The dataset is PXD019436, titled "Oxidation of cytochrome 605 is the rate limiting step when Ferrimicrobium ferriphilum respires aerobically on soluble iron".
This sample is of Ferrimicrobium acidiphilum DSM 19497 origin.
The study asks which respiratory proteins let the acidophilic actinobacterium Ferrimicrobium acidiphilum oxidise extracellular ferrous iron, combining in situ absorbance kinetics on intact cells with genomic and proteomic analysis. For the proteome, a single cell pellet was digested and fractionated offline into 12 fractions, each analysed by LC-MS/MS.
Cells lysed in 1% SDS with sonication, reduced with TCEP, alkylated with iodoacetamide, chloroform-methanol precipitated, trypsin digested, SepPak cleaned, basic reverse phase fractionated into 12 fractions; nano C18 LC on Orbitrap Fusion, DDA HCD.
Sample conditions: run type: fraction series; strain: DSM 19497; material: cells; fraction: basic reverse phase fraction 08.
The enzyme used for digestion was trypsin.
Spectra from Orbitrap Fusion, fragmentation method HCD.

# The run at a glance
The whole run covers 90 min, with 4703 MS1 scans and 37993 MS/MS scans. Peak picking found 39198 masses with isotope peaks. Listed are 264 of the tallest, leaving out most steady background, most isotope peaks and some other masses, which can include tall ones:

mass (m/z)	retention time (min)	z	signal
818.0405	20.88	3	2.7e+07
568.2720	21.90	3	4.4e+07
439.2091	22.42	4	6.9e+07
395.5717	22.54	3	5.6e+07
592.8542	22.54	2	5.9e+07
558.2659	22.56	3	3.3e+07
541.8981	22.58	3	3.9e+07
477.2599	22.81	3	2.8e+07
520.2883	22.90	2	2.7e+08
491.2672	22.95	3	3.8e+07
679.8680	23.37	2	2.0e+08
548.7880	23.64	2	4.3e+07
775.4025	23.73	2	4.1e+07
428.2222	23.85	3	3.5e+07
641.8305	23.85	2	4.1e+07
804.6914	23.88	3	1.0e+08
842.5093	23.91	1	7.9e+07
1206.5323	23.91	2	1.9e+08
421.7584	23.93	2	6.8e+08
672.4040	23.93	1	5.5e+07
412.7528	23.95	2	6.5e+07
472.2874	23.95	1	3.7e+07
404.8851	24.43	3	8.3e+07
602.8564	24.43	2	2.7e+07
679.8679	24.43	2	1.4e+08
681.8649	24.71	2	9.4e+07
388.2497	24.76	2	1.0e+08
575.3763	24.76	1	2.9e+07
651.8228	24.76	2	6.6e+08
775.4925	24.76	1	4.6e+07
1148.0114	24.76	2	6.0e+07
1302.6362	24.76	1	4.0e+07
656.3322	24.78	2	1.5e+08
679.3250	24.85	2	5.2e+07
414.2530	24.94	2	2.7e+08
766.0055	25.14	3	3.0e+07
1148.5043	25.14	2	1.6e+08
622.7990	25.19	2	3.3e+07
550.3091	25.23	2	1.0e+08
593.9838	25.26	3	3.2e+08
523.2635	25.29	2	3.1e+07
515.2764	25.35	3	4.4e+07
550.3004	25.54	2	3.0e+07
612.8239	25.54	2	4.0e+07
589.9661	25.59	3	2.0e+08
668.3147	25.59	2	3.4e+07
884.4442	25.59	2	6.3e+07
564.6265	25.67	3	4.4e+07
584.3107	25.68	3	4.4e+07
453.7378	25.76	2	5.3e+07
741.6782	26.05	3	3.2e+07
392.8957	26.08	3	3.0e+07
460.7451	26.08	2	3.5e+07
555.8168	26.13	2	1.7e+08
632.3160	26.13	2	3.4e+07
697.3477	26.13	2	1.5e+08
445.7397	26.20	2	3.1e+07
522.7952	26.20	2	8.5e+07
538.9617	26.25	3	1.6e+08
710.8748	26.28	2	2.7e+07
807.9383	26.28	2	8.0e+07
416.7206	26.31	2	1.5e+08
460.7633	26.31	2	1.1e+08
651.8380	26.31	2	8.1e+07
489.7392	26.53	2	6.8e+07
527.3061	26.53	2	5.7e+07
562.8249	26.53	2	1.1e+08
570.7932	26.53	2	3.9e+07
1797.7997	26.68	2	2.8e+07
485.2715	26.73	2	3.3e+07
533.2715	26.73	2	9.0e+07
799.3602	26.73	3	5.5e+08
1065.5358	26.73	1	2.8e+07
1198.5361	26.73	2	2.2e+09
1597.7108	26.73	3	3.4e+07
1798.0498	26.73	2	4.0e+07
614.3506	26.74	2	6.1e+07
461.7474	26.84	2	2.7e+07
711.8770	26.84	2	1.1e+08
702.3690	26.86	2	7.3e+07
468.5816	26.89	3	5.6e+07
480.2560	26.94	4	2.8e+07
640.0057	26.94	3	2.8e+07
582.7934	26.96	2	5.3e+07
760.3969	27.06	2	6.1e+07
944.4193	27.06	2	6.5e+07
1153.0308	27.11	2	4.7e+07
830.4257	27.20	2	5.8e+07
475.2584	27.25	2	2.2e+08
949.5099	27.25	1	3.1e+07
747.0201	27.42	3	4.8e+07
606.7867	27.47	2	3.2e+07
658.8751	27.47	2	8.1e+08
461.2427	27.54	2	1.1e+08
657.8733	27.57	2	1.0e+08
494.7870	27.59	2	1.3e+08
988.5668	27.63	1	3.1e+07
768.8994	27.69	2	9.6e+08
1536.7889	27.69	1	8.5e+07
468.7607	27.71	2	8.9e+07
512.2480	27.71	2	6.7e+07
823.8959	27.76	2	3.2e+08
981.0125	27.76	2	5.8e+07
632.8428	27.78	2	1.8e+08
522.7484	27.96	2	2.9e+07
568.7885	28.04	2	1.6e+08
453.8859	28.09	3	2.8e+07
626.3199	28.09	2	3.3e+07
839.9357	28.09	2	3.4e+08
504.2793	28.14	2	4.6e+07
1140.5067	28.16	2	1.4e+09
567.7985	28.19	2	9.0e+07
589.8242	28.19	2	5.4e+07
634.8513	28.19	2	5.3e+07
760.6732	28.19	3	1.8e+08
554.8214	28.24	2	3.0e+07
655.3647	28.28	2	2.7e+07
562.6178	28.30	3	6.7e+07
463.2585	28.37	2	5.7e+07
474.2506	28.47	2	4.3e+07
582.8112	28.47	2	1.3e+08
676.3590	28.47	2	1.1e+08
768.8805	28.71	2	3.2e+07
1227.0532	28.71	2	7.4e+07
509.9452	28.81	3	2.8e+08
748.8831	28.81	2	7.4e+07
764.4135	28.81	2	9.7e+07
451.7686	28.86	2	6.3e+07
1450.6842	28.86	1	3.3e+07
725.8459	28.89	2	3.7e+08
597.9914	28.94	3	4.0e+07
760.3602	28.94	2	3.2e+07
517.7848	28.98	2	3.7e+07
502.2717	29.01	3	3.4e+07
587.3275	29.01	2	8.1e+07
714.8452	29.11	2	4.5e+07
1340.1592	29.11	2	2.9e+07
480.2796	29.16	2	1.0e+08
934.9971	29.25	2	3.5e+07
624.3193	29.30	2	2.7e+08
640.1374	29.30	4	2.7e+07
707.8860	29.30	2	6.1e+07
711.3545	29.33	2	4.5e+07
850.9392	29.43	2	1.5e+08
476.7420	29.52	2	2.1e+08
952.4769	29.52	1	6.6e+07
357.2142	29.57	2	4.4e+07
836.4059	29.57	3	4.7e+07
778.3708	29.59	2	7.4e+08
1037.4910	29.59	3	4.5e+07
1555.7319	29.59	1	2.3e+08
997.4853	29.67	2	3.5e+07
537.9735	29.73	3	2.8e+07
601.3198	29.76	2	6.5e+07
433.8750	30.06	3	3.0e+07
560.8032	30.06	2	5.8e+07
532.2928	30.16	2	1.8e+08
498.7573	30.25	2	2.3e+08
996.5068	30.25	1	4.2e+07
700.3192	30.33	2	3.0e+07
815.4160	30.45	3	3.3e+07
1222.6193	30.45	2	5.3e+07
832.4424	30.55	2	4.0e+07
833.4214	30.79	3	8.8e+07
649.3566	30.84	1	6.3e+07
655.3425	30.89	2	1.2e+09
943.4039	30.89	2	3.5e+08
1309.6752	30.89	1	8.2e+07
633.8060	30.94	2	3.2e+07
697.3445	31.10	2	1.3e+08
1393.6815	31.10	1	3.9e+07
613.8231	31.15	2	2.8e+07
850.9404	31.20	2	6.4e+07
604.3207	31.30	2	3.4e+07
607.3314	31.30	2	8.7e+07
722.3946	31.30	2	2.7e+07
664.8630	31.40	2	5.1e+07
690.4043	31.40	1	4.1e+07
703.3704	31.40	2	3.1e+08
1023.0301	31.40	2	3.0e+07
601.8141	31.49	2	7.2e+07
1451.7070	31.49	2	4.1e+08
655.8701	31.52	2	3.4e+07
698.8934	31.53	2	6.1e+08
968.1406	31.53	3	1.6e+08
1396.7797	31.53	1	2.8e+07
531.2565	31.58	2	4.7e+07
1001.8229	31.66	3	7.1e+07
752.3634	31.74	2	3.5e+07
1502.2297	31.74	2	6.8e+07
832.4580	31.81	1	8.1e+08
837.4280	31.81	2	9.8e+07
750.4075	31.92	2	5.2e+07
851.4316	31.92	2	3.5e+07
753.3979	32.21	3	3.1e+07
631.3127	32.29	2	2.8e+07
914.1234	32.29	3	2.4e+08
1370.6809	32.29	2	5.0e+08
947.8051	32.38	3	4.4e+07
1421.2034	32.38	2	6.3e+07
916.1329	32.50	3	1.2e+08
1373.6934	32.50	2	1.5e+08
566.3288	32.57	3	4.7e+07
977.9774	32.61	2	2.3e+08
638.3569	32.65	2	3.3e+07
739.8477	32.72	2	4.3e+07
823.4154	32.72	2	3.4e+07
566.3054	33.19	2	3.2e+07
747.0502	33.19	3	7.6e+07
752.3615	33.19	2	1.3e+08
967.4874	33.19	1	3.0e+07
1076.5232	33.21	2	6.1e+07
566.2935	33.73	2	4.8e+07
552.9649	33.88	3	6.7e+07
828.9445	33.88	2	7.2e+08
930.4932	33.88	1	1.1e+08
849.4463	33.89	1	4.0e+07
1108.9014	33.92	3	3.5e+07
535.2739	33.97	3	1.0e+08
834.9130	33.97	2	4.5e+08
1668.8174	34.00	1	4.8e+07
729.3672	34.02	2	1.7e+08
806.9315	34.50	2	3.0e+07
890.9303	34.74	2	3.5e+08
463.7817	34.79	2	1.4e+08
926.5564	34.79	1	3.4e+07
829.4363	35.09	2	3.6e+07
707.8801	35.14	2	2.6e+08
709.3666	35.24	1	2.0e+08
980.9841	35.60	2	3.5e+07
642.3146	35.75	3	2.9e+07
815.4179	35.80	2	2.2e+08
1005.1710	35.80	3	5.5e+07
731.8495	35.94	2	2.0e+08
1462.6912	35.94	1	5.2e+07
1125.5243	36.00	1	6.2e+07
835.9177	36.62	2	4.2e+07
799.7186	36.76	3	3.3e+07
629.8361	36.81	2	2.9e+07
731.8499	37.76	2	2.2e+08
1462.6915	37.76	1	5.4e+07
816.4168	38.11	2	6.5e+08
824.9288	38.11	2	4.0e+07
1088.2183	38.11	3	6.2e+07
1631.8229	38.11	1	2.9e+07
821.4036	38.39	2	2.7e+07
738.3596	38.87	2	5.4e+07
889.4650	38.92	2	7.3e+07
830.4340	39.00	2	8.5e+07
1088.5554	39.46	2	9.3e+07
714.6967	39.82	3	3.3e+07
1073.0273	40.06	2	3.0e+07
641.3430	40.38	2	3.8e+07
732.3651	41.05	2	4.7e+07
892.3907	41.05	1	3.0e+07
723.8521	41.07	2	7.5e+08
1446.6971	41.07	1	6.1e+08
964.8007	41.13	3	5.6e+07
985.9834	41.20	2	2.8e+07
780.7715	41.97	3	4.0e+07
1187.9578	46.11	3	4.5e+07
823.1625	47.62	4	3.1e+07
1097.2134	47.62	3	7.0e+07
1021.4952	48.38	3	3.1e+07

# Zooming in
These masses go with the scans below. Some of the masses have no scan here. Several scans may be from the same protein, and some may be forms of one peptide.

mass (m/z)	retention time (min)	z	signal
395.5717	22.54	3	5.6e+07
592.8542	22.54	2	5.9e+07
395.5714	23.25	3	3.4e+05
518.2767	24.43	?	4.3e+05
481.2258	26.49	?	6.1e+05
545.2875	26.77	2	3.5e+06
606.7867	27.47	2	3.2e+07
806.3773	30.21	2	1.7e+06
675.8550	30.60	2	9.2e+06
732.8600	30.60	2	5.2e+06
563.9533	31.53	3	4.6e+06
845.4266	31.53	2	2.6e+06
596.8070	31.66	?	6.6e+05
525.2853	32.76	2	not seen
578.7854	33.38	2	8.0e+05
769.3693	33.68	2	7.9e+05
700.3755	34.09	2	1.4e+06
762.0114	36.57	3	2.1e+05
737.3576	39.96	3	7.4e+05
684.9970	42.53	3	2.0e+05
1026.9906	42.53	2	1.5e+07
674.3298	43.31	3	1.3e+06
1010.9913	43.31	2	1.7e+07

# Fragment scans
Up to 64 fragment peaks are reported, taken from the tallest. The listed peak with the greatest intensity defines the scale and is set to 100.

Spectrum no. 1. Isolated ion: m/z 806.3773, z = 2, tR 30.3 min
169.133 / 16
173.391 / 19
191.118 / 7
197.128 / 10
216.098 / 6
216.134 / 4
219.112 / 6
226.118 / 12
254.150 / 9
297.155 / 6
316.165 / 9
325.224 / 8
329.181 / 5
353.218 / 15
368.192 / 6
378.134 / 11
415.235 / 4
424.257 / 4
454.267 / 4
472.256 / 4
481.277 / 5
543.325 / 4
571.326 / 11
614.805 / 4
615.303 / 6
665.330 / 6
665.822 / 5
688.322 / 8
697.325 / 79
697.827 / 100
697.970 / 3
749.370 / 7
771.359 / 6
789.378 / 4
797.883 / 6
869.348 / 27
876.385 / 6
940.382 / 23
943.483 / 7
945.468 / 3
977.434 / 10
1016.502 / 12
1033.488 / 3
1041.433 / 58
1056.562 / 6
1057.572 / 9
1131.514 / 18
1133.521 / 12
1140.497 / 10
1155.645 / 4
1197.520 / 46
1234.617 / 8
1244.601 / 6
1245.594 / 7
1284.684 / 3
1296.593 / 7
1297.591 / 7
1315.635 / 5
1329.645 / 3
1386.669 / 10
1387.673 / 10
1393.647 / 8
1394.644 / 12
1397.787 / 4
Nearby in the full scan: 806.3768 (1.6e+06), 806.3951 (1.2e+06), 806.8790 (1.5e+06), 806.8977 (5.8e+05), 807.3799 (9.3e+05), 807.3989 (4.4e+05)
What it could be:
#1 AFPVGVTAGDRYP(ox)DM (50%)
#2 AFPVGVTAGDRYPDM(ox) (50%)
Localization is not certain.
Interpreted peaks (top candidate): 169.133 int. PV-CO | 191.118 a2 | 197.128 int. PV | 219.112 b2 | 254.150 int. PVG | 316.165 b3 | 329.181 int. GVTA | 353.218 int. PVGV | 378.134 y3 | 415.235 b4 | 454.267 int. PVGVT | 472.256 b5 | 571.326 b6 | 665.330 b13-H2O^2+ | 665.822 b13-NH3^2+ | 688.322 y13-H2O^2+ | 697.325 y13^2+ | 697.827 y13^2+ 13C | 869.348 y7 | 940.382 y8 | 1041.433 y9 | 1140.497 y10 | 1197.520 y11 | 1234.617 b12 | 1296.593 y12 | 1297.591 y12 13C | 1329.645 b13-H2O | 1393.647 y13 | 1394.644 y13 13C

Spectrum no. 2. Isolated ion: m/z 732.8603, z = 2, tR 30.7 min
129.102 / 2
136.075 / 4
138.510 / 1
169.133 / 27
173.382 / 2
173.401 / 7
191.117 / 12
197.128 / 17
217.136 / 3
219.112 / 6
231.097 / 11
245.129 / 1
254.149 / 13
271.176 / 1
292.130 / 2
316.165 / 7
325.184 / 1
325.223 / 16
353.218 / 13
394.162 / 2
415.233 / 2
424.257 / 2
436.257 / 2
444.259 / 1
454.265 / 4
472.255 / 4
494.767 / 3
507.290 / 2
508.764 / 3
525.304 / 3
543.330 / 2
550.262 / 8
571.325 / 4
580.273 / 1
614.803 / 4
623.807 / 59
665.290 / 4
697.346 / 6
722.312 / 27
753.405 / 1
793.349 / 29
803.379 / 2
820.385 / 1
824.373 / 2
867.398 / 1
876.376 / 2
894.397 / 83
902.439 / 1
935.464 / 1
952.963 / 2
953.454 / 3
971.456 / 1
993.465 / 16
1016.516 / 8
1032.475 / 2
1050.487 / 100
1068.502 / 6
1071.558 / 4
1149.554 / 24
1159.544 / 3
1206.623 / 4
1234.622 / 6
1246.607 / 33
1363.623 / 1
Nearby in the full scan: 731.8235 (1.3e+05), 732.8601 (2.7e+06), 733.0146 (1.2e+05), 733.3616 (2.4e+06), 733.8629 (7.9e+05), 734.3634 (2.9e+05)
What it could be:
#1 AFPVGVTAGDRYPD (99%)
Interpreted peaks: 136.075 imm Y | 169.133 int. PV-CO | 191.117 a2 | 197.128 int. PV | 217.136 int. FP-CO | 219.112 b2 | 231.097 y2 | 245.129 int. FP | 254.149 int. PVG | 316.165 b3 | 353.218 int. PVGV | 394.162 y3 | 415.233 b4 | 444.259 a5 | 454.265 int. PVGVT | 472.255 b5 | 525.304 int. PVGVTA | 543.330 a6 | 550.262 y4 | 571.325 b6 | 614.803 y12-H2O^2+ | 623.807 y12^2+ | 665.290 y5 | 697.346 y13^2+ | 722.312 y6 | 793.349 y7 | 894.397 y8 | 993.465 y9 | 1032.475 y10-H2O | 1050.487 y10 | 1071.558 b11 | 1149.554 y11 | 1206.623 a12 | 1234.622 b12 | 1246.607 y12

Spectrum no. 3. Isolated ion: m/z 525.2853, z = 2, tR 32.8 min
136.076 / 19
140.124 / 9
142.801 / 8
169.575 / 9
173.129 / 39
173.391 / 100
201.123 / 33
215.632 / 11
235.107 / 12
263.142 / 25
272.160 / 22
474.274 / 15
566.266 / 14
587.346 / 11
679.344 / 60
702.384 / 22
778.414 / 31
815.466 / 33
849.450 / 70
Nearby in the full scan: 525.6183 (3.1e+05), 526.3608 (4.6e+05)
What it could be:
#1 SLAVIEFN(deam)R (90%)
Interpreted peaks: 173.129 a2 | 201.123 b2 | 272.160 b3 | 566.266 y4 | 679.344 y5 | 778.414 y6 | 849.450 y7

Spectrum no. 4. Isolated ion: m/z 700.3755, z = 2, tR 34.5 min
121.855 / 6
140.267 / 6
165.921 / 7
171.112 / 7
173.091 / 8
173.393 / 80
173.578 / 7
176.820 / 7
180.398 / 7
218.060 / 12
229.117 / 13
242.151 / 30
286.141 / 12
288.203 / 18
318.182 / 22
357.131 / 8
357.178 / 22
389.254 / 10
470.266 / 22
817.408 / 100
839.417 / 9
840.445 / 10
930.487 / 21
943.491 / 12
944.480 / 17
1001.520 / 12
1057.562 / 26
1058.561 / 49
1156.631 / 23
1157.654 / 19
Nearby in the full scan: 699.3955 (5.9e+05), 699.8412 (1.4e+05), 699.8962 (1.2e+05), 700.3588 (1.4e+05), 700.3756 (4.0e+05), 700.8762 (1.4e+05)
What it could be:
#1 IDLGALPTDTDIR (99%)
Interpreted peaks: 229.117 b2 | 242.151 int. LGA | 286.141 int. DLG | 288.203 y2 | 357.178 int. DLGA | 470.266 b5 | 817.408 y7 | 930.487 y8 | 1001.520 y9 | 1058.561 y10

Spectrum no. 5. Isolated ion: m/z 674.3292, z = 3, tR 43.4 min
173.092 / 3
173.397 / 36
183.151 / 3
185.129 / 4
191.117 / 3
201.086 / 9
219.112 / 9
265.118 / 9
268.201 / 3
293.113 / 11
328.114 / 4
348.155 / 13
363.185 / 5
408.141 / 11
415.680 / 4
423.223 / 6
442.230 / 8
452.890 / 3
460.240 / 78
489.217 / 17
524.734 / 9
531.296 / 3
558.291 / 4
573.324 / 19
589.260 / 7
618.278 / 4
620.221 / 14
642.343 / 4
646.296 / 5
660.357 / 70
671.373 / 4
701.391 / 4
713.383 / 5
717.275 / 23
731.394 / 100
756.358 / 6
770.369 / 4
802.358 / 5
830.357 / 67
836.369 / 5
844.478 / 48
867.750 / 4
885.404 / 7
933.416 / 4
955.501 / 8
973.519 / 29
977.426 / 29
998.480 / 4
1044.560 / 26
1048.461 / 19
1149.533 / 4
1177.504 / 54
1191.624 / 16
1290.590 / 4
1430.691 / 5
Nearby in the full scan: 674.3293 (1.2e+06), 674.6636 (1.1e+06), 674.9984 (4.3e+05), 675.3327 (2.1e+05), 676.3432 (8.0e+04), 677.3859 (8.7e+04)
What it could be:
#1 YEDPDPIFAEIASLPSEK (99%)
Interpreted peaks: 173.092 y3-H2O^2+ | 185.129 int. IA | 191.117 int. FA-CO | 201.086 int. AE | 219.112 int. FA | 265.118 a2 | 293.113 b2 | 328.114 int. DPD | 348.155 int. FAE | 363.185 y3 | 408.141 b3 | 423.223 int. PDPI | 442.230 y4-H2O | 460.240 y4 | 558.291 int. PIFAE | 573.324 y5 | 620.221 b5 | 642.343 y6-H2O | 660.357 y6 | 671.373 int. PIFAEI | 701.391 y13^2+ | 713.383 y7-H2O | 717.275 b6 | 731.394 y7 | 802.358 a7 | 830.357 b7 | 844.478 y8 | 955.501 y9-H2O | 973.519 y9 | 977.426 b8 | 1044.560 y10 | 1048.461 b9 | 1177.504 b10 | 1191.624 y11 | 1290.590 b11

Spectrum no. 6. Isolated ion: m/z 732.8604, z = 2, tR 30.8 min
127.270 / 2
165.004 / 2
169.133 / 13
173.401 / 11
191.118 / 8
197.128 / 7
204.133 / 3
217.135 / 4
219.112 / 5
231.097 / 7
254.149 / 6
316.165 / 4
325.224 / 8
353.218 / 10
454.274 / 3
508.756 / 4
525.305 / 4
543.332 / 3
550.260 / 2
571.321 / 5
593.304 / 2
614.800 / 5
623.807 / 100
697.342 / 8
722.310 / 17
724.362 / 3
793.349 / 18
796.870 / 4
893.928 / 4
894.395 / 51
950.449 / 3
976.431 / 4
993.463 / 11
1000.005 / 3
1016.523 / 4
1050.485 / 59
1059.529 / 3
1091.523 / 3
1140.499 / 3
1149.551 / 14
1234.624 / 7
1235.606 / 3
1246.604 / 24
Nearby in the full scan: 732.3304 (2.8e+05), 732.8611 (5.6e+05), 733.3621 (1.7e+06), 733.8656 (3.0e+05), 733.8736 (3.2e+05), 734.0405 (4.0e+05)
Same precursor as scan 2 and at about the same time. Shared peaks include that scan's y7, y8, y9, y10, y11, y12, y12^2+ and y13^2+.
What it could be:
#1 AFPVGVTAGDRYPD (99%)
Interpreted peaks: 169.133 int. PV-CO | 191.118 a2 | 197.128 int. PV | 219.112 b2 | 231.097 y2 | 254.149 int. PVG | 316.165 b3 | 353.218 int. PVGV | 525.305 int. PVGVTA | 543.332 a6 | 550.260 y4 | 571.321 b6 | 614.800 y12-H2O^2+ | 623.807 y12^2+ | 697.342 y13^2+ | 722.310 y6 | 793.349 y7 | 894.395 y8 | 976.431 y9-NH3 | 993.463 y9 | 1050.485 y10 | 1149.551 y11 | 1234.624 b12 | 1246.604 y12

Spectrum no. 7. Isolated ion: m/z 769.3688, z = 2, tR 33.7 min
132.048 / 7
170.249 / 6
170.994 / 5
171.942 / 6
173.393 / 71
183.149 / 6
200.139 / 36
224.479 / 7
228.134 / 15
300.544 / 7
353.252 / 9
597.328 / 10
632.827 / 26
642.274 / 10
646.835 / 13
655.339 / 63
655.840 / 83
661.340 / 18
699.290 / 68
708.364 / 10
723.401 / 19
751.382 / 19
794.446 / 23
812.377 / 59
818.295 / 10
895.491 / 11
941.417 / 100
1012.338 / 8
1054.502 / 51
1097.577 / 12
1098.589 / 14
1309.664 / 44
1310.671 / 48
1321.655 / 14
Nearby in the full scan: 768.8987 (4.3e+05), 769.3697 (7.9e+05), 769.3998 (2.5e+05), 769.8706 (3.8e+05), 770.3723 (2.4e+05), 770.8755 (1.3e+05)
What it could be:
#1 SEGPLLEIGSYC(cam)GR (99%)
Interpreted peaks: 597.328 b6 | 632.827 y11^2+ | 642.274 y5 | 661.340 y12^2+ | 699.290 y6 | 708.364 b7-H2O | 812.377 y7 | 941.417 y8 | 1054.502 y9 | 1321.655 y12

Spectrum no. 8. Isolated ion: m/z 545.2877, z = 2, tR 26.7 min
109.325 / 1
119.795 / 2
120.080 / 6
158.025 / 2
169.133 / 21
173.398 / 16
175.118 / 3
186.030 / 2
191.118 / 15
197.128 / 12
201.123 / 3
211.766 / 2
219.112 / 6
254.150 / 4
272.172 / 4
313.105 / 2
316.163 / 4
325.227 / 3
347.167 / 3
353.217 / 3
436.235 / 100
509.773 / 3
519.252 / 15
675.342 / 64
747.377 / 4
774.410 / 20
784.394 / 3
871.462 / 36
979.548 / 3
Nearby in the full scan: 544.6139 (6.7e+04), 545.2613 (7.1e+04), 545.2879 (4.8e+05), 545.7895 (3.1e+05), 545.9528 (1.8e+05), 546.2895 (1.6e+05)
Compared with scan 2, this peptide measures about 375.15 Da lighter. Recurring here: scan 2's b2 and b3. Shifted by that mass: that scan's y4 to 175.118 (y1 here), y6 to 347.167 (y3 here), y8 to 519.252 (y5 here), y10 to 675.342 (y7 here), y11 to 774.410 (y8 here).
What it could be:
#1 AFPVGVTAGDR (99%)
Interpreted peaks: 120.080 imm F | 169.133 int. PV-CO | 175.118 y1 | 191.118 a2 | 197.128 int. PV | 201.123 int. VT | 219.112 b2 | 254.150 int. PVG | 316.163 b3 | 347.167 y3 | 353.217 int. PVGV | 436.235 y9^2+ | 509.773 y10^2+ | 519.252 y5 | 675.342 y7 | 774.410 y8 | 871.462 y9

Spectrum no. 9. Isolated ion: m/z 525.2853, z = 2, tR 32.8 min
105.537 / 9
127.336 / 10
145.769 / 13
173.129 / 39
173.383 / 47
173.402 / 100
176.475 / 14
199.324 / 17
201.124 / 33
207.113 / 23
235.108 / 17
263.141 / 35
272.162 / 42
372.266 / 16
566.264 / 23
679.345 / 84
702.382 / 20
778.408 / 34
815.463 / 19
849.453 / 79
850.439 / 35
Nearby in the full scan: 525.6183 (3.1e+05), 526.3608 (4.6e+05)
Same precursor as scan 3 and at about the same time. Recurring here: that scan's b2, b3, y4, y5, y6 and y7.
What it could be:
#1 SLAVIEFN(deam)R (90%)
Interpreted peaks: 173.129 a2 | 201.124 b2 | 272.162 b3 | 566.264 y4 | 679.345 y5 | 778.408 y6 | 849.453 y7

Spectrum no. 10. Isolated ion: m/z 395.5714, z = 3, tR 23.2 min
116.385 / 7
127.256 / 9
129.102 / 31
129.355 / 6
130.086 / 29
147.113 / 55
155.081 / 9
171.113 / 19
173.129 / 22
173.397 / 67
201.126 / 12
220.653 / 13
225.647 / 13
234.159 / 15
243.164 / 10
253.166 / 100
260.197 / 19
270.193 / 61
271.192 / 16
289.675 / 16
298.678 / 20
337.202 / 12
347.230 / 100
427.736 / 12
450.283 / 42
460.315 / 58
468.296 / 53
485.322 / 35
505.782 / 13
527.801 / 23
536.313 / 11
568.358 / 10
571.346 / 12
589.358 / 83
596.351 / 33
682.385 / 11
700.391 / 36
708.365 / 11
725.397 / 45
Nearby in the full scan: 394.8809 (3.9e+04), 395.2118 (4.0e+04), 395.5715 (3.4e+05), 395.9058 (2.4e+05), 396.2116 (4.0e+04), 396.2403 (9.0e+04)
What it could be:
#1 LRPTQEISLK (99%)
Interpreted peaks: 129.102 y1-H2O | 130.086 y1-NH3 | 147.113 y1 | 173.129 int. IS-CO | 201.126 int. IS | 225.647 b4-H2O^2+ | 253.166 b2-NH3 | 260.197 y2 | 270.193 b2 | 289.675 b5-H2O^2+ | 298.678 b5^2+ | 347.230 y3 | 450.283 b4-H2O | 460.315 y4 | 468.296 b4 | 527.801 y9-NH3^2+ | 536.313 y9^2+ | 568.358 a5 | 571.346 y5-H2O | 589.358 y5 | 596.351 b5 | 700.391 y6-NH3 | 708.365 b6-NH3 | 725.397 b6

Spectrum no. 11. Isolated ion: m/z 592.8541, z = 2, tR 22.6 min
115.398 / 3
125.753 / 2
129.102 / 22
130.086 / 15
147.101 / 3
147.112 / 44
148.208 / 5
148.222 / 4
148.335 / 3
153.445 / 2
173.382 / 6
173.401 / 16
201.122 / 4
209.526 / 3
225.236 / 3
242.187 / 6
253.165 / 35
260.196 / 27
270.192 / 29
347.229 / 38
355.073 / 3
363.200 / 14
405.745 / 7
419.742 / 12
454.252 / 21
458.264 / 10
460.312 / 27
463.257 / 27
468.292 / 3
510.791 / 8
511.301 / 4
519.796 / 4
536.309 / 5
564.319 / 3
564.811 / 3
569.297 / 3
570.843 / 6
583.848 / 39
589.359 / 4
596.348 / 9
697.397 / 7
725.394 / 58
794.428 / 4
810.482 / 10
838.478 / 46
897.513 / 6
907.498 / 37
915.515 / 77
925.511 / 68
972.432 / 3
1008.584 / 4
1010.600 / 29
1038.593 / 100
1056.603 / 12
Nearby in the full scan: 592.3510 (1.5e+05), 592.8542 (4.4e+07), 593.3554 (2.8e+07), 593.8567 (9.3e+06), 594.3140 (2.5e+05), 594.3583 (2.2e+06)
Same neutral mass as scan 10, in a different charge state. Shared peaks include that scan's b5, b6, y1, y2, y3, y4, y5 and y9^2+.
What it could be:
#1 LRPTQEISLK (99%)
Interpreted peaks: 129.102 y1-H2O | 130.086 y1-NH3 | 147.112 y1 | 201.122 int. IS | 242.187 y2-H2O | 253.165 b2-NH3 | 260.196 y2 | 270.192 b2 | 347.229 y3 | 363.200 b6^2+ | 419.742 b7^2+ | 454.252 b8-H2O^2+ | 458.264 y8^2+ | 460.312 y4 | 463.257 b8^2+ | 468.292 b4 | 510.791 b9-H2O^2+ | 519.796 b9^2+ | 536.309 y9^2+ | 583.848 precursor-H2O^2+ | 589.359 y5 | 596.348 b5 | 697.397 a6 | 725.394 b6 | 810.482 a7 | 838.478 b7 | 897.513 a8 | 907.498 b8-H2O | 915.515 y8 | 925.511 b8 | 1010.600 a9 | 1038.593 b9

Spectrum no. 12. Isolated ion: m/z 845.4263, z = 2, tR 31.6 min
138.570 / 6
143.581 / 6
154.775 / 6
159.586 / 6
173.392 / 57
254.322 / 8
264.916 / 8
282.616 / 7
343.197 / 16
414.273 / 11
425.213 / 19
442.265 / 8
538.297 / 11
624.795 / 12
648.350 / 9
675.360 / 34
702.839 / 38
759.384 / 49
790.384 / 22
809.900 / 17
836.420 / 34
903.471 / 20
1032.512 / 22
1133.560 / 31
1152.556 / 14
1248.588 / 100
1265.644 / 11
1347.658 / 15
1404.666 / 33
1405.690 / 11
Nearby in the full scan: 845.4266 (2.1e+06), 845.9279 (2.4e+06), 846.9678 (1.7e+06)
What it could be:
#1 ATLGVDTELDHLSYR (99%)
Interpreted peaks: 343.197 b4 | 414.273 a5 | 425.213 y3 | 442.265 b5 | 538.297 y4 | 624.795 y10^2+ | 675.360 y5 | 702.839 y12^2+ | 759.384 y13^2+ | 790.384 y6 | 809.900 y14^2+ | 836.420 precursor-H2O^2+ | 903.471 y7 | 1032.512 y8 | 1133.560 y9 | 1152.556 b11 | 1248.588 y10 | 1265.644 b12 | 1347.658 y11 | 1404.666 y12

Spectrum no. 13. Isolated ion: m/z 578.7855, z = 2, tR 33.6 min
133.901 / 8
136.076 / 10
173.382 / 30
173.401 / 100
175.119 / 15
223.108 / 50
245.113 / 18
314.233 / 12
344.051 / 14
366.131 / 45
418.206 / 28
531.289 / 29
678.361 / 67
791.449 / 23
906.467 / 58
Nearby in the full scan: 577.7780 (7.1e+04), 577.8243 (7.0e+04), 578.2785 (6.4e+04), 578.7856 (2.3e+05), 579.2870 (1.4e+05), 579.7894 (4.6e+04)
What it could be:
#1 SYDIFIGADR (99%)
Interpreted peaks: 136.076 imm Y | 175.119 y1 | 223.108 a2 | 366.131 b3 | 418.206 y4 | 531.289 y5 | 678.361 y6 | 791.449 y7 | 906.467 y8

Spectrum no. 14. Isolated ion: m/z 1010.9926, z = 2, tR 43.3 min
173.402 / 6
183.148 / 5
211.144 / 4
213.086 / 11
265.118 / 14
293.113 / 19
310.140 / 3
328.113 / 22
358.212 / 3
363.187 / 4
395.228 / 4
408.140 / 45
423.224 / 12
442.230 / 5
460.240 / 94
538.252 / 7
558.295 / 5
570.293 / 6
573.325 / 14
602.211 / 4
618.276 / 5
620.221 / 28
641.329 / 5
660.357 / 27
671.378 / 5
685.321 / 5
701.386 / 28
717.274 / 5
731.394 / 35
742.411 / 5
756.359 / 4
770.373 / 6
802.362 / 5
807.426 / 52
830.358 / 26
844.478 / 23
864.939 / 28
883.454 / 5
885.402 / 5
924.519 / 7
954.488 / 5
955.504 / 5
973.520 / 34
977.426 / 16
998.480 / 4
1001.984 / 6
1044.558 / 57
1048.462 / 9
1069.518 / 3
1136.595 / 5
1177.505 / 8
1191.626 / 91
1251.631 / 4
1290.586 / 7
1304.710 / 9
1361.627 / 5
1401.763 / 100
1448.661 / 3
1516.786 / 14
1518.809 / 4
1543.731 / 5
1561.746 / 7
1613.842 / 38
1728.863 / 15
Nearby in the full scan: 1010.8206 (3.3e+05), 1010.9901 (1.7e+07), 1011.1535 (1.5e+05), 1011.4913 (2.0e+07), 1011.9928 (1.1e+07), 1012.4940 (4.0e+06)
The same neutral mass as scan 5, in a different charge state and at about the same time. Shared peaks include that scan's y5, y6, y7, y8, y9, y10, y11 and y13^2+.
What it could be:
#1 YEDPDPIFAEIASLPSEK (99%)
Interpreted peaks: 183.148 int. PI-CO | 211.144 int. PI | 213.086 int. DP | 265.118 a2 | 293.113 b2 | 310.140 int. PDP | 328.113 int. DPD | 358.212 int. PIF | 363.187 y3 | 408.140 b3 | 423.224 int. PDPI | 442.230 y4-H2O | 460.240 y4 | 558.295 int. PIFAE | 570.293 int. PDPIF | 573.325 y5 | 602.211 b5-H2O | 620.221 b5 | 641.329 int. PDPIFA | 660.357 y6 | 671.378 int. PIFAEI | 701.386 y13^2+ | 717.274 b6 | 731.394 y7 | 802.362 a7 | 807.426 y15^2+ | 830.358 b7 | 844.478 y8 | 864.939 y16^2+ | 955.504 y9-H2O | 973.520 y9 | 977.426 b8 | 1001.984 precursor-H2O^2+ | 1044.558 y10 | 1048.462 b9 | 1177.505 b10 | 1191.626 y11 | 1290.586 b11 | 1304.710 y12 | 1361.627 b12 | 1401.763 y13 | 1448.661 b13 | 1516.786 y14 | 1543.731 b14-H2O | 1561.746 b14 | 1613.842 y15 | 1728.863 y16

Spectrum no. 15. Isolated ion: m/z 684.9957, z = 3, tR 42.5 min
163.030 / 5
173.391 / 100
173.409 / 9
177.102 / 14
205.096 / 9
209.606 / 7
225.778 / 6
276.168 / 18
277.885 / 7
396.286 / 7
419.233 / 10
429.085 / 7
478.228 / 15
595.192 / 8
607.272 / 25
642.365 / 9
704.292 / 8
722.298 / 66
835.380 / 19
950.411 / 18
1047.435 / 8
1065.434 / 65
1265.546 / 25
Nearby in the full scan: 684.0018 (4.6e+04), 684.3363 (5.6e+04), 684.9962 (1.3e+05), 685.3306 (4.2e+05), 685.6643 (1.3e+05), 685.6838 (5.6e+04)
What it could be:
#1 GFLTGAIQSIDDLDESDTR (99%)
Interpreted peaks: 177.102 a2 | 205.096 b2 | 276.168 y2 | 419.233 b4 | 478.228 y4 | 607.272 y5 | 642.365 b7-H2O | 704.292 y6-H2O | 722.298 y6 | 835.380 y7 | 950.411 y8 | 1047.435 y9-H2O | 1065.434 y9 | 1265.546 y11

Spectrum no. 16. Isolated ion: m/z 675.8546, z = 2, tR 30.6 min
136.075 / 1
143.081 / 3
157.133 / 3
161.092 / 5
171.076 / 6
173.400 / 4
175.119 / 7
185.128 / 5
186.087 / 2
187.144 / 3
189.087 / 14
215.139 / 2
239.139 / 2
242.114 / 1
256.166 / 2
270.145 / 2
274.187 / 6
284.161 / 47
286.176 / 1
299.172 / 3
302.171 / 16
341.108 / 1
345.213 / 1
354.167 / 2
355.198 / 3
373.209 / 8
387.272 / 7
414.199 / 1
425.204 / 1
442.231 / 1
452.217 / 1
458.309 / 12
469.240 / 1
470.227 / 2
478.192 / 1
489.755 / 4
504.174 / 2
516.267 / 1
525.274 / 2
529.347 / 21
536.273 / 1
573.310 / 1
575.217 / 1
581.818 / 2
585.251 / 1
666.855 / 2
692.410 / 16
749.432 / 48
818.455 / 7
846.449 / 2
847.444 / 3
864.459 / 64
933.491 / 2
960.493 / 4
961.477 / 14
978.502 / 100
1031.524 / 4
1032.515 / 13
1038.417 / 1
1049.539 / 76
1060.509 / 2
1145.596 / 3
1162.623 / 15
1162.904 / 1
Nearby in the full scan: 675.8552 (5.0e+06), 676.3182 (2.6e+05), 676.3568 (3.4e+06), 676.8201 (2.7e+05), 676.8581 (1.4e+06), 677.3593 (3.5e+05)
What it could be:
#1 STLANN(deam)GYAALVR (99%)
Interpreted peaks: 136.075 imm Y | 143.081 int. AA | 157.133 int. LA-CO | 161.092 a2 | 171.076 b2-H2O | 175.119 y1 | 185.128 int. LA | 186.087 int. AN | 187.144 int. TL-CO | 189.087 b2 | 215.139 int. TL | 256.166 int. AAL | 274.187 y2 | 284.161 b3-H2O | 286.176 int. TLA | 299.172 int. LAN | 302.171 b3 | 345.213 a4 | 355.198 b4-H2O | 373.209 b4 | 387.272 y3 | 414.199 int. LANN(deam) | 458.309 y4 | 469.240 b5-H2O | 470.227 b5-NH3 | 489.755 y9^2+ | 525.274 y10^2+ | 529.347 y5 | 581.818 y11^2+ | 585.251 b6-NH3 | 666.855 precursor-H2O^2+ | 692.410 y6 | 749.432 y7 | 864.459 y8 | 961.477 y9-NH3 | 978.502 y9 | 1032.515 y10-NH3 | 1049.539 y10 | 1145.596 y11-NH3 | 1162.623 y11

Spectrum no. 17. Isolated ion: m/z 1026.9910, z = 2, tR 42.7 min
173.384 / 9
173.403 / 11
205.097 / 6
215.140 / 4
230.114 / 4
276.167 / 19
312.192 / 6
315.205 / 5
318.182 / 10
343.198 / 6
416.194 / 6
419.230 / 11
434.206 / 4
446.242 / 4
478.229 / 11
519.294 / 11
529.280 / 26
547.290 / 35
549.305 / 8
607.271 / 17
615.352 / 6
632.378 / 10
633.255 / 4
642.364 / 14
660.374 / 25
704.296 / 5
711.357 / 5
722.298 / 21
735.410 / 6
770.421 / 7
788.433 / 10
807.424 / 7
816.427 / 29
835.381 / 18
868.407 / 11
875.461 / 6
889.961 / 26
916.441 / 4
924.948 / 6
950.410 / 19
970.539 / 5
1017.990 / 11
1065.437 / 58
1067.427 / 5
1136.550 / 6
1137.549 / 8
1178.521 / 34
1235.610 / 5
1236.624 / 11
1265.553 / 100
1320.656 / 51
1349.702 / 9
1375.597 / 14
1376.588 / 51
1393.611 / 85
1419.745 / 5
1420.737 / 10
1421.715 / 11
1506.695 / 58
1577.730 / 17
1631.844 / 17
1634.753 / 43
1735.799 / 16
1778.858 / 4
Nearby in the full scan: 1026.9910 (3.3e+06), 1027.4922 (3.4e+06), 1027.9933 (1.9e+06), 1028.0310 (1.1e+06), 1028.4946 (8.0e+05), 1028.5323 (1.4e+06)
Same neutral mass as scan 15, at another charge and at about the same time. Shared peaks include scan 15's y2, y4, y5, y6, y7, y8, y9 and y11.
What it could be:
#1 GFLTGAIQSIDDLDESDTR (99%)
Interpreted peaks: 205.097 b2 | 215.140 int. LT | 230.114 int. TGA | 276.167 y2 | 318.182 b3 | 343.198 int. LTGA | 419.230 b4 | 478.229 y4 | 519.294 a6 | 529.280 b6-H2O | 547.290 b6 | 607.271 y5 | 632.378 a7 | 642.364 b7-H2O | 660.374 b7 | 722.298 y6 | 770.421 b8-H2O | 788.433 b8 | 835.381 y7 | 868.407 y16^2+ | 875.461 b9 | 916.441 y17-NH3^2+ | 924.948 y17^2+ | 950.410 y8 | 970.539 b10-H2O | 1017.990 precursor-H2O^2+ | 1065.437 y9 | 1178.521 y10 | 1265.553 y11 | 1375.597 y12-H2O | 1376.588 y12-NH3 | 1393.611 y12 | 1506.695 y13 | 1577.730 y14 | 1634.753 y15 | 1735.799 y16

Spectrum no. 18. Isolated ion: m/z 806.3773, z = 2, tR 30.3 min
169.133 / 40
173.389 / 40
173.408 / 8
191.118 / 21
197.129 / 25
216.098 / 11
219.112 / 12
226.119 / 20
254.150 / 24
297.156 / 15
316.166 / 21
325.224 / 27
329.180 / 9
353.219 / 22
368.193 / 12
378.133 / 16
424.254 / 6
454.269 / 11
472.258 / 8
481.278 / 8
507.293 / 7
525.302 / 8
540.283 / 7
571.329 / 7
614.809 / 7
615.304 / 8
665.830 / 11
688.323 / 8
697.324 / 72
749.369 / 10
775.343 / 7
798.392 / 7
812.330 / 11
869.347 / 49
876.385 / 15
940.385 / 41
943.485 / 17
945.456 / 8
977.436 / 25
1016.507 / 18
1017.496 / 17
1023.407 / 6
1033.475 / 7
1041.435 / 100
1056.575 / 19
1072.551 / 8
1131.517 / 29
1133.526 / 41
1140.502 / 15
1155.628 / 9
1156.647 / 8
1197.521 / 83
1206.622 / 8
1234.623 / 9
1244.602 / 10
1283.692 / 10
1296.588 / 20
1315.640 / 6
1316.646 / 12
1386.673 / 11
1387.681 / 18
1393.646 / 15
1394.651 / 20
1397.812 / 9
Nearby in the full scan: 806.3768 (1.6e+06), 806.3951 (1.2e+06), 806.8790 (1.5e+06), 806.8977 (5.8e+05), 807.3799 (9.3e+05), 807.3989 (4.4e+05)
Against scan 6, the neutral mass is about 147.03 Da heavier. Shared peaks include scan 6's b2, b3, b6 and b12. Moved by the same mass: that scan's y2 to 378.133 (y3 here), y6 to 869.347 (y7 here), y7 to 940.385 (y8 here), y8 to 1041.435 (y9 here), y9 to 1140.502 (y10 here).
What it could be:
#1 AFPVGVTAGDRYPDM(ox) (90%)
#2 AFPVGVTAGDRYP(ox)DM (10%)
Localization is not certain.
Interpreted peaks (top candidate): 169.133 int. PV-CO | 191.118 a2 | 197.129 int. PV | 219.112 b2 | 254.150 int. PVG | 316.166 b3 | 329.180 int. GVTA | 353.219 int. PVGV | 378.133 y3 | 454.269 int. PVGVT | 472.258 b5 | 525.302 int. PVGVTA | 571.329 b6 | 688.323 y13-H2O^2+ | 697.324 y13^2+ | 812.330 y6 | 869.347 y7 | 876.385 y8-CH4SO | 940.385 y8 | 977.436 y9-CH4SO | 1041.435 y9 | 1133.526 y11-CH4SO | 1140.502 y10 | 1197.521 y11 | 1206.622 a12 | 1234.623 b12 | 1296.588 y12 | 1393.646 y13 | 1394.651 y13 13C

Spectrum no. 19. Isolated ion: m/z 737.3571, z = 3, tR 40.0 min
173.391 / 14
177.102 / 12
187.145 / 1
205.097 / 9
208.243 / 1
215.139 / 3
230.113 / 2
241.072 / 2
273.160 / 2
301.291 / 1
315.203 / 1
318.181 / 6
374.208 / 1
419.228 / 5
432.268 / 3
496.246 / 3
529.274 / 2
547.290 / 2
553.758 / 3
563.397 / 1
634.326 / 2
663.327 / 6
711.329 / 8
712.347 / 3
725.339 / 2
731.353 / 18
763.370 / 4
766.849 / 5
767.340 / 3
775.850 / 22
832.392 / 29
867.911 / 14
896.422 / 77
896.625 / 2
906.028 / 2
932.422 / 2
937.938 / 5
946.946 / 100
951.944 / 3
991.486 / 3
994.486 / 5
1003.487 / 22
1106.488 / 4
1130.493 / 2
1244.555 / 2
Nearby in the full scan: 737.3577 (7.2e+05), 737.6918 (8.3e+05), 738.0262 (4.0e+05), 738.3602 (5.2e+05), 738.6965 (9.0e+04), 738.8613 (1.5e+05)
Compared with scan 17, the neutral mass is about 157.08 Da heavier. Recurring here: that scan's b2, b3, b4 and b6. Shifted by that mass, divided by the ion's charge: that scan's y16^2+ to 946.946 (y17^2+ here), y17^2+ to 1003.487 (y18^2+ here).
What it could be:
#1 GFLTGAIQ(deam)SIDDLDESDTRR (99%)
Interpreted peaks: 177.102 a2 | 187.145 int. LT-CO | 205.097 b2 | 215.139 int. LT | 230.113 int. TGA | 318.181 b3 | 419.228 b4 | 432.268 y3 | 496.246 y8^2+ | 529.274 b6-H2O | 547.290 b6 | 553.758 y9^2+ | 634.326 y5 | 711.329 y12^2+ | 731.353 precursor-H2O^3+ | 763.370 y6 | 766.849 y13-H2O^2+ | 767.340 y13-NH3^2+ | 775.850 y13^2+ | 832.392 y14^2+ | 867.911 y15^2+ | 896.422 y16^2+ | 937.938 y17-H2O^2+ | 946.946 y17^2+ | 991.486 y8 | 994.486 y18-H2O^2+ | 1003.487 y18^2+

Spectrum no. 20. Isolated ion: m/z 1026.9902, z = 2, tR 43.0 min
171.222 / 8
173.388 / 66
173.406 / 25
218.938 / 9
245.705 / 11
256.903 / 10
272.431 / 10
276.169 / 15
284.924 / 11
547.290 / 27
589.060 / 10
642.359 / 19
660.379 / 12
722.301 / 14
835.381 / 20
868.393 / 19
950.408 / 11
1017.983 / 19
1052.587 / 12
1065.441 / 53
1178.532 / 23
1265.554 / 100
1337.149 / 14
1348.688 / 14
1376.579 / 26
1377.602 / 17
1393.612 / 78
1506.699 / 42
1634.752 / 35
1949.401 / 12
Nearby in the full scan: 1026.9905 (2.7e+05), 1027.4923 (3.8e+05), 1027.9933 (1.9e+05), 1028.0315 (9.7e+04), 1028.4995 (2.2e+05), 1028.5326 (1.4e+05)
Same neutral mass as scan 15, at another charge and at about the same time. The peaks in common include scan 15's y2, y6, y7, y8, y9 and y11.
What it could be:
#1 GFLTGAIQSIDDLDESDTR (99%)
Interpreted peaks: 276.169 y2 | 547.290 b6 | 642.359 b7-H2O | 660.379 b7 | 722.301 y6 | 835.381 y7 | 868.393 y16^2+ | 950.408 y8 | 1017.983 precursor-H2O^2+ | 1065.441 y9 | 1178.532 y10 | 1265.554 y11 | 1376.579 y12-NH3 | 1393.612 y12 | 1506.699 y13 | 1634.752 y15

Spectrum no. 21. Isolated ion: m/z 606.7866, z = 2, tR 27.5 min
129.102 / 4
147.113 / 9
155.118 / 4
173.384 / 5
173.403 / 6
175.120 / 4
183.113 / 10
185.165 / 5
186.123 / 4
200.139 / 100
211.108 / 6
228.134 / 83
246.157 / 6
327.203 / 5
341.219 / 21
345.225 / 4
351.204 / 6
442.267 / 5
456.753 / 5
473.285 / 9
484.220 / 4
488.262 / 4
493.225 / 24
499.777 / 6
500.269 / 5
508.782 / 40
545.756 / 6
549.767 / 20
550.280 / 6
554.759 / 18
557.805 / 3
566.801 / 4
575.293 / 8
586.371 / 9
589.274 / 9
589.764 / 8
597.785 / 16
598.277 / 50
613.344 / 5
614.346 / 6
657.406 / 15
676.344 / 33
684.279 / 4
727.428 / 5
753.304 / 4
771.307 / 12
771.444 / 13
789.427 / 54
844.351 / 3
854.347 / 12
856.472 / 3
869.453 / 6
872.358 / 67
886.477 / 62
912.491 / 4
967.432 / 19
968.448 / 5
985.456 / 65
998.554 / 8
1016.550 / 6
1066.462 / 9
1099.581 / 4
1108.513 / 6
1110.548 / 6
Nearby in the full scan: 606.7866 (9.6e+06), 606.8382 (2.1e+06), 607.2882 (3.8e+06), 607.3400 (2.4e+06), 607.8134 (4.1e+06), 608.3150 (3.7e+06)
What it could be: none found

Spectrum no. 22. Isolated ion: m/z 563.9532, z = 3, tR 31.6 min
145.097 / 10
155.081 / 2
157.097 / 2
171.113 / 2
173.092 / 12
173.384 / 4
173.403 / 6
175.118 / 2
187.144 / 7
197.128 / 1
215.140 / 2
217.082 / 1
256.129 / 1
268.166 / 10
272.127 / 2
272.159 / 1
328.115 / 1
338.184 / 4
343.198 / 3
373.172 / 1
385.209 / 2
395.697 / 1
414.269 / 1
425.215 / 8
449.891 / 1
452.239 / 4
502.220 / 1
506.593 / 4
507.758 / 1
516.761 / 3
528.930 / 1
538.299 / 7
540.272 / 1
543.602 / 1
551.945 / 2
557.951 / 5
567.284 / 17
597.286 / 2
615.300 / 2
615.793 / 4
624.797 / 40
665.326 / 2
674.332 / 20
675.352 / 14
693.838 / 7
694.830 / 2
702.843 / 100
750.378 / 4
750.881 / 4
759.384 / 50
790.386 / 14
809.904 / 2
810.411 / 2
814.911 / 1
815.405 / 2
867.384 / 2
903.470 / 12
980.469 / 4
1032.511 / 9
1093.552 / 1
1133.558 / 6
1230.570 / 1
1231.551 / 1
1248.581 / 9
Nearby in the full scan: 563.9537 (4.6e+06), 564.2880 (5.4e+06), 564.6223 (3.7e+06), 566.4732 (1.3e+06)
Same neutral mass as scan 12, at another charge and at about the same time. Shared peaks include that scan's y7, y8, y9, y10, y10^2+, y12^2+, y13^2+ and y14^2+.
What it could be:
#1 ATLGVDTELDHLSYR (99%)
Interpreted peaks: 145.097 a2 | 155.081 b2-H2O | 157.097 int. GV | 171.113 int. LG | 173.092 b2 | 175.118 y1 | 187.144 int. TL-CO | 197.128 int. TL-H2O | 215.140 int. TL | 217.082 int. DT | 268.166 b3-H2O | 272.127 int. GVD | 272.159 int. TLG | 338.184 y2 | 343.198 b4 | 373.172 int. GVDT | 385.209 int. LGVD | 395.697 y6^2+ | 425.215 y3 | 452.239 y7^2+ | 506.593 y13^3+ | 507.758 y8-H2O^2+ | 516.761 y8^2+ | 538.299 y4 | 540.272 y14^3+ | 557.951 precursor-H2O^3+ | 567.284 y9^2+ | 615.793 y10-H2O^2+ | 624.797 y10^2+ | 665.326 y11-H2O^2+ | 674.332 y11^2+ | 675.352 y5 | 693.838 y12-H2O^2+ | 702.843 y12^2+ | 750.378 y13-H2O^2+ | 750.881 y13-H2O^2+ 13C | 759.384 y13^2+ | 790.386 y6 | 809.904 y14^2+ | 810.411 y14^2+ 13C | 903.470 y7 | 1032.511 y8 | 1133.558 y9 | 1230.570 y10-H2O | 1231.551 y10-NH3 | 1248.581 y10

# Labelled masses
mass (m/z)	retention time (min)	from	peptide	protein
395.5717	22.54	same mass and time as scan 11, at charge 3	LRPTQEISLK	rpsD
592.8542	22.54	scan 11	LRPTQEISLK	rpsD
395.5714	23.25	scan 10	LRPTQEISLK	rpsD
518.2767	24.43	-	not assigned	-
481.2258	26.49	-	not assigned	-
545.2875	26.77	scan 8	AFPVGVTAGDR	yhdN3
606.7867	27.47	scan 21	not assigned	-
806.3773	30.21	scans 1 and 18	AFPVGVTAGDRYPDM(ox) (site uncertain)	yhdN3
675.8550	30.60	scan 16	STLANN(deam)GYAALVR	hisD
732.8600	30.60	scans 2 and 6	AFPVGVTAGDRYPD	yhdN3
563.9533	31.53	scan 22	ATLGVDTELDHLSYR	ubiB1
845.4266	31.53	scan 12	ATLGVDTELDHLSYR	ubiB1
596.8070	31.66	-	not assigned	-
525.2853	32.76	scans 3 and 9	SLAVIEFN(deam)R	rpsD
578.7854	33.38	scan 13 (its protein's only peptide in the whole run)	SYDIFIGADR	cysI (rests on one peptide)
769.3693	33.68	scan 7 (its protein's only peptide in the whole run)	SEGPLLEIGSYC(cam)GR	Class I SAM-dependent methyltransferase (A0A0D8FX67) (rests on one peptide)
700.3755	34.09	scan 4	IDLGALPTDTDIR	ubiB1
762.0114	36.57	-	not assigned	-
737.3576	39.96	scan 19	GFLTGAIQ(deam)SIDDLDESDTRR	yhdN3
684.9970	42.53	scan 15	GFLTGAIQSIDDLDESDTR	yhdN3
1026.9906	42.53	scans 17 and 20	GFLTGAIQSIDDLDESDTR	yhdN3
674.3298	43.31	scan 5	YEDPDPIFAEIASLPSEK	Putative oxidoreductase (A0A0D8FWX2)
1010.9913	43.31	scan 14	YEDPDPIFAEIASLPSEK	Putative oxidoreductase (A0A0D8FWX2)

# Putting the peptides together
- Scans 1, 2, 6, 8, 15, 17, 18, 19 and 20: 5 peptides of General stress protein 69 (yhdN3, A0A0D8FR33). These scans cover residues 208-227 and 307-321 of its 326 residues.
- Scans 3, 9, 10 and 11: 2 peptides of Small ribosomal subunit protein uS4 (rpsD, A0A0D8FYR5). These scans cover residues 140-149 and 154-162 of its 208 residues.
- Scans 4, 12 and 22: 2 peptides of ABC1 atypical kinase-like domain-containing protein (ubiB1, A0A0D8FSK2). These scans cover residues 388-400 and 507-521 of its 542 residues.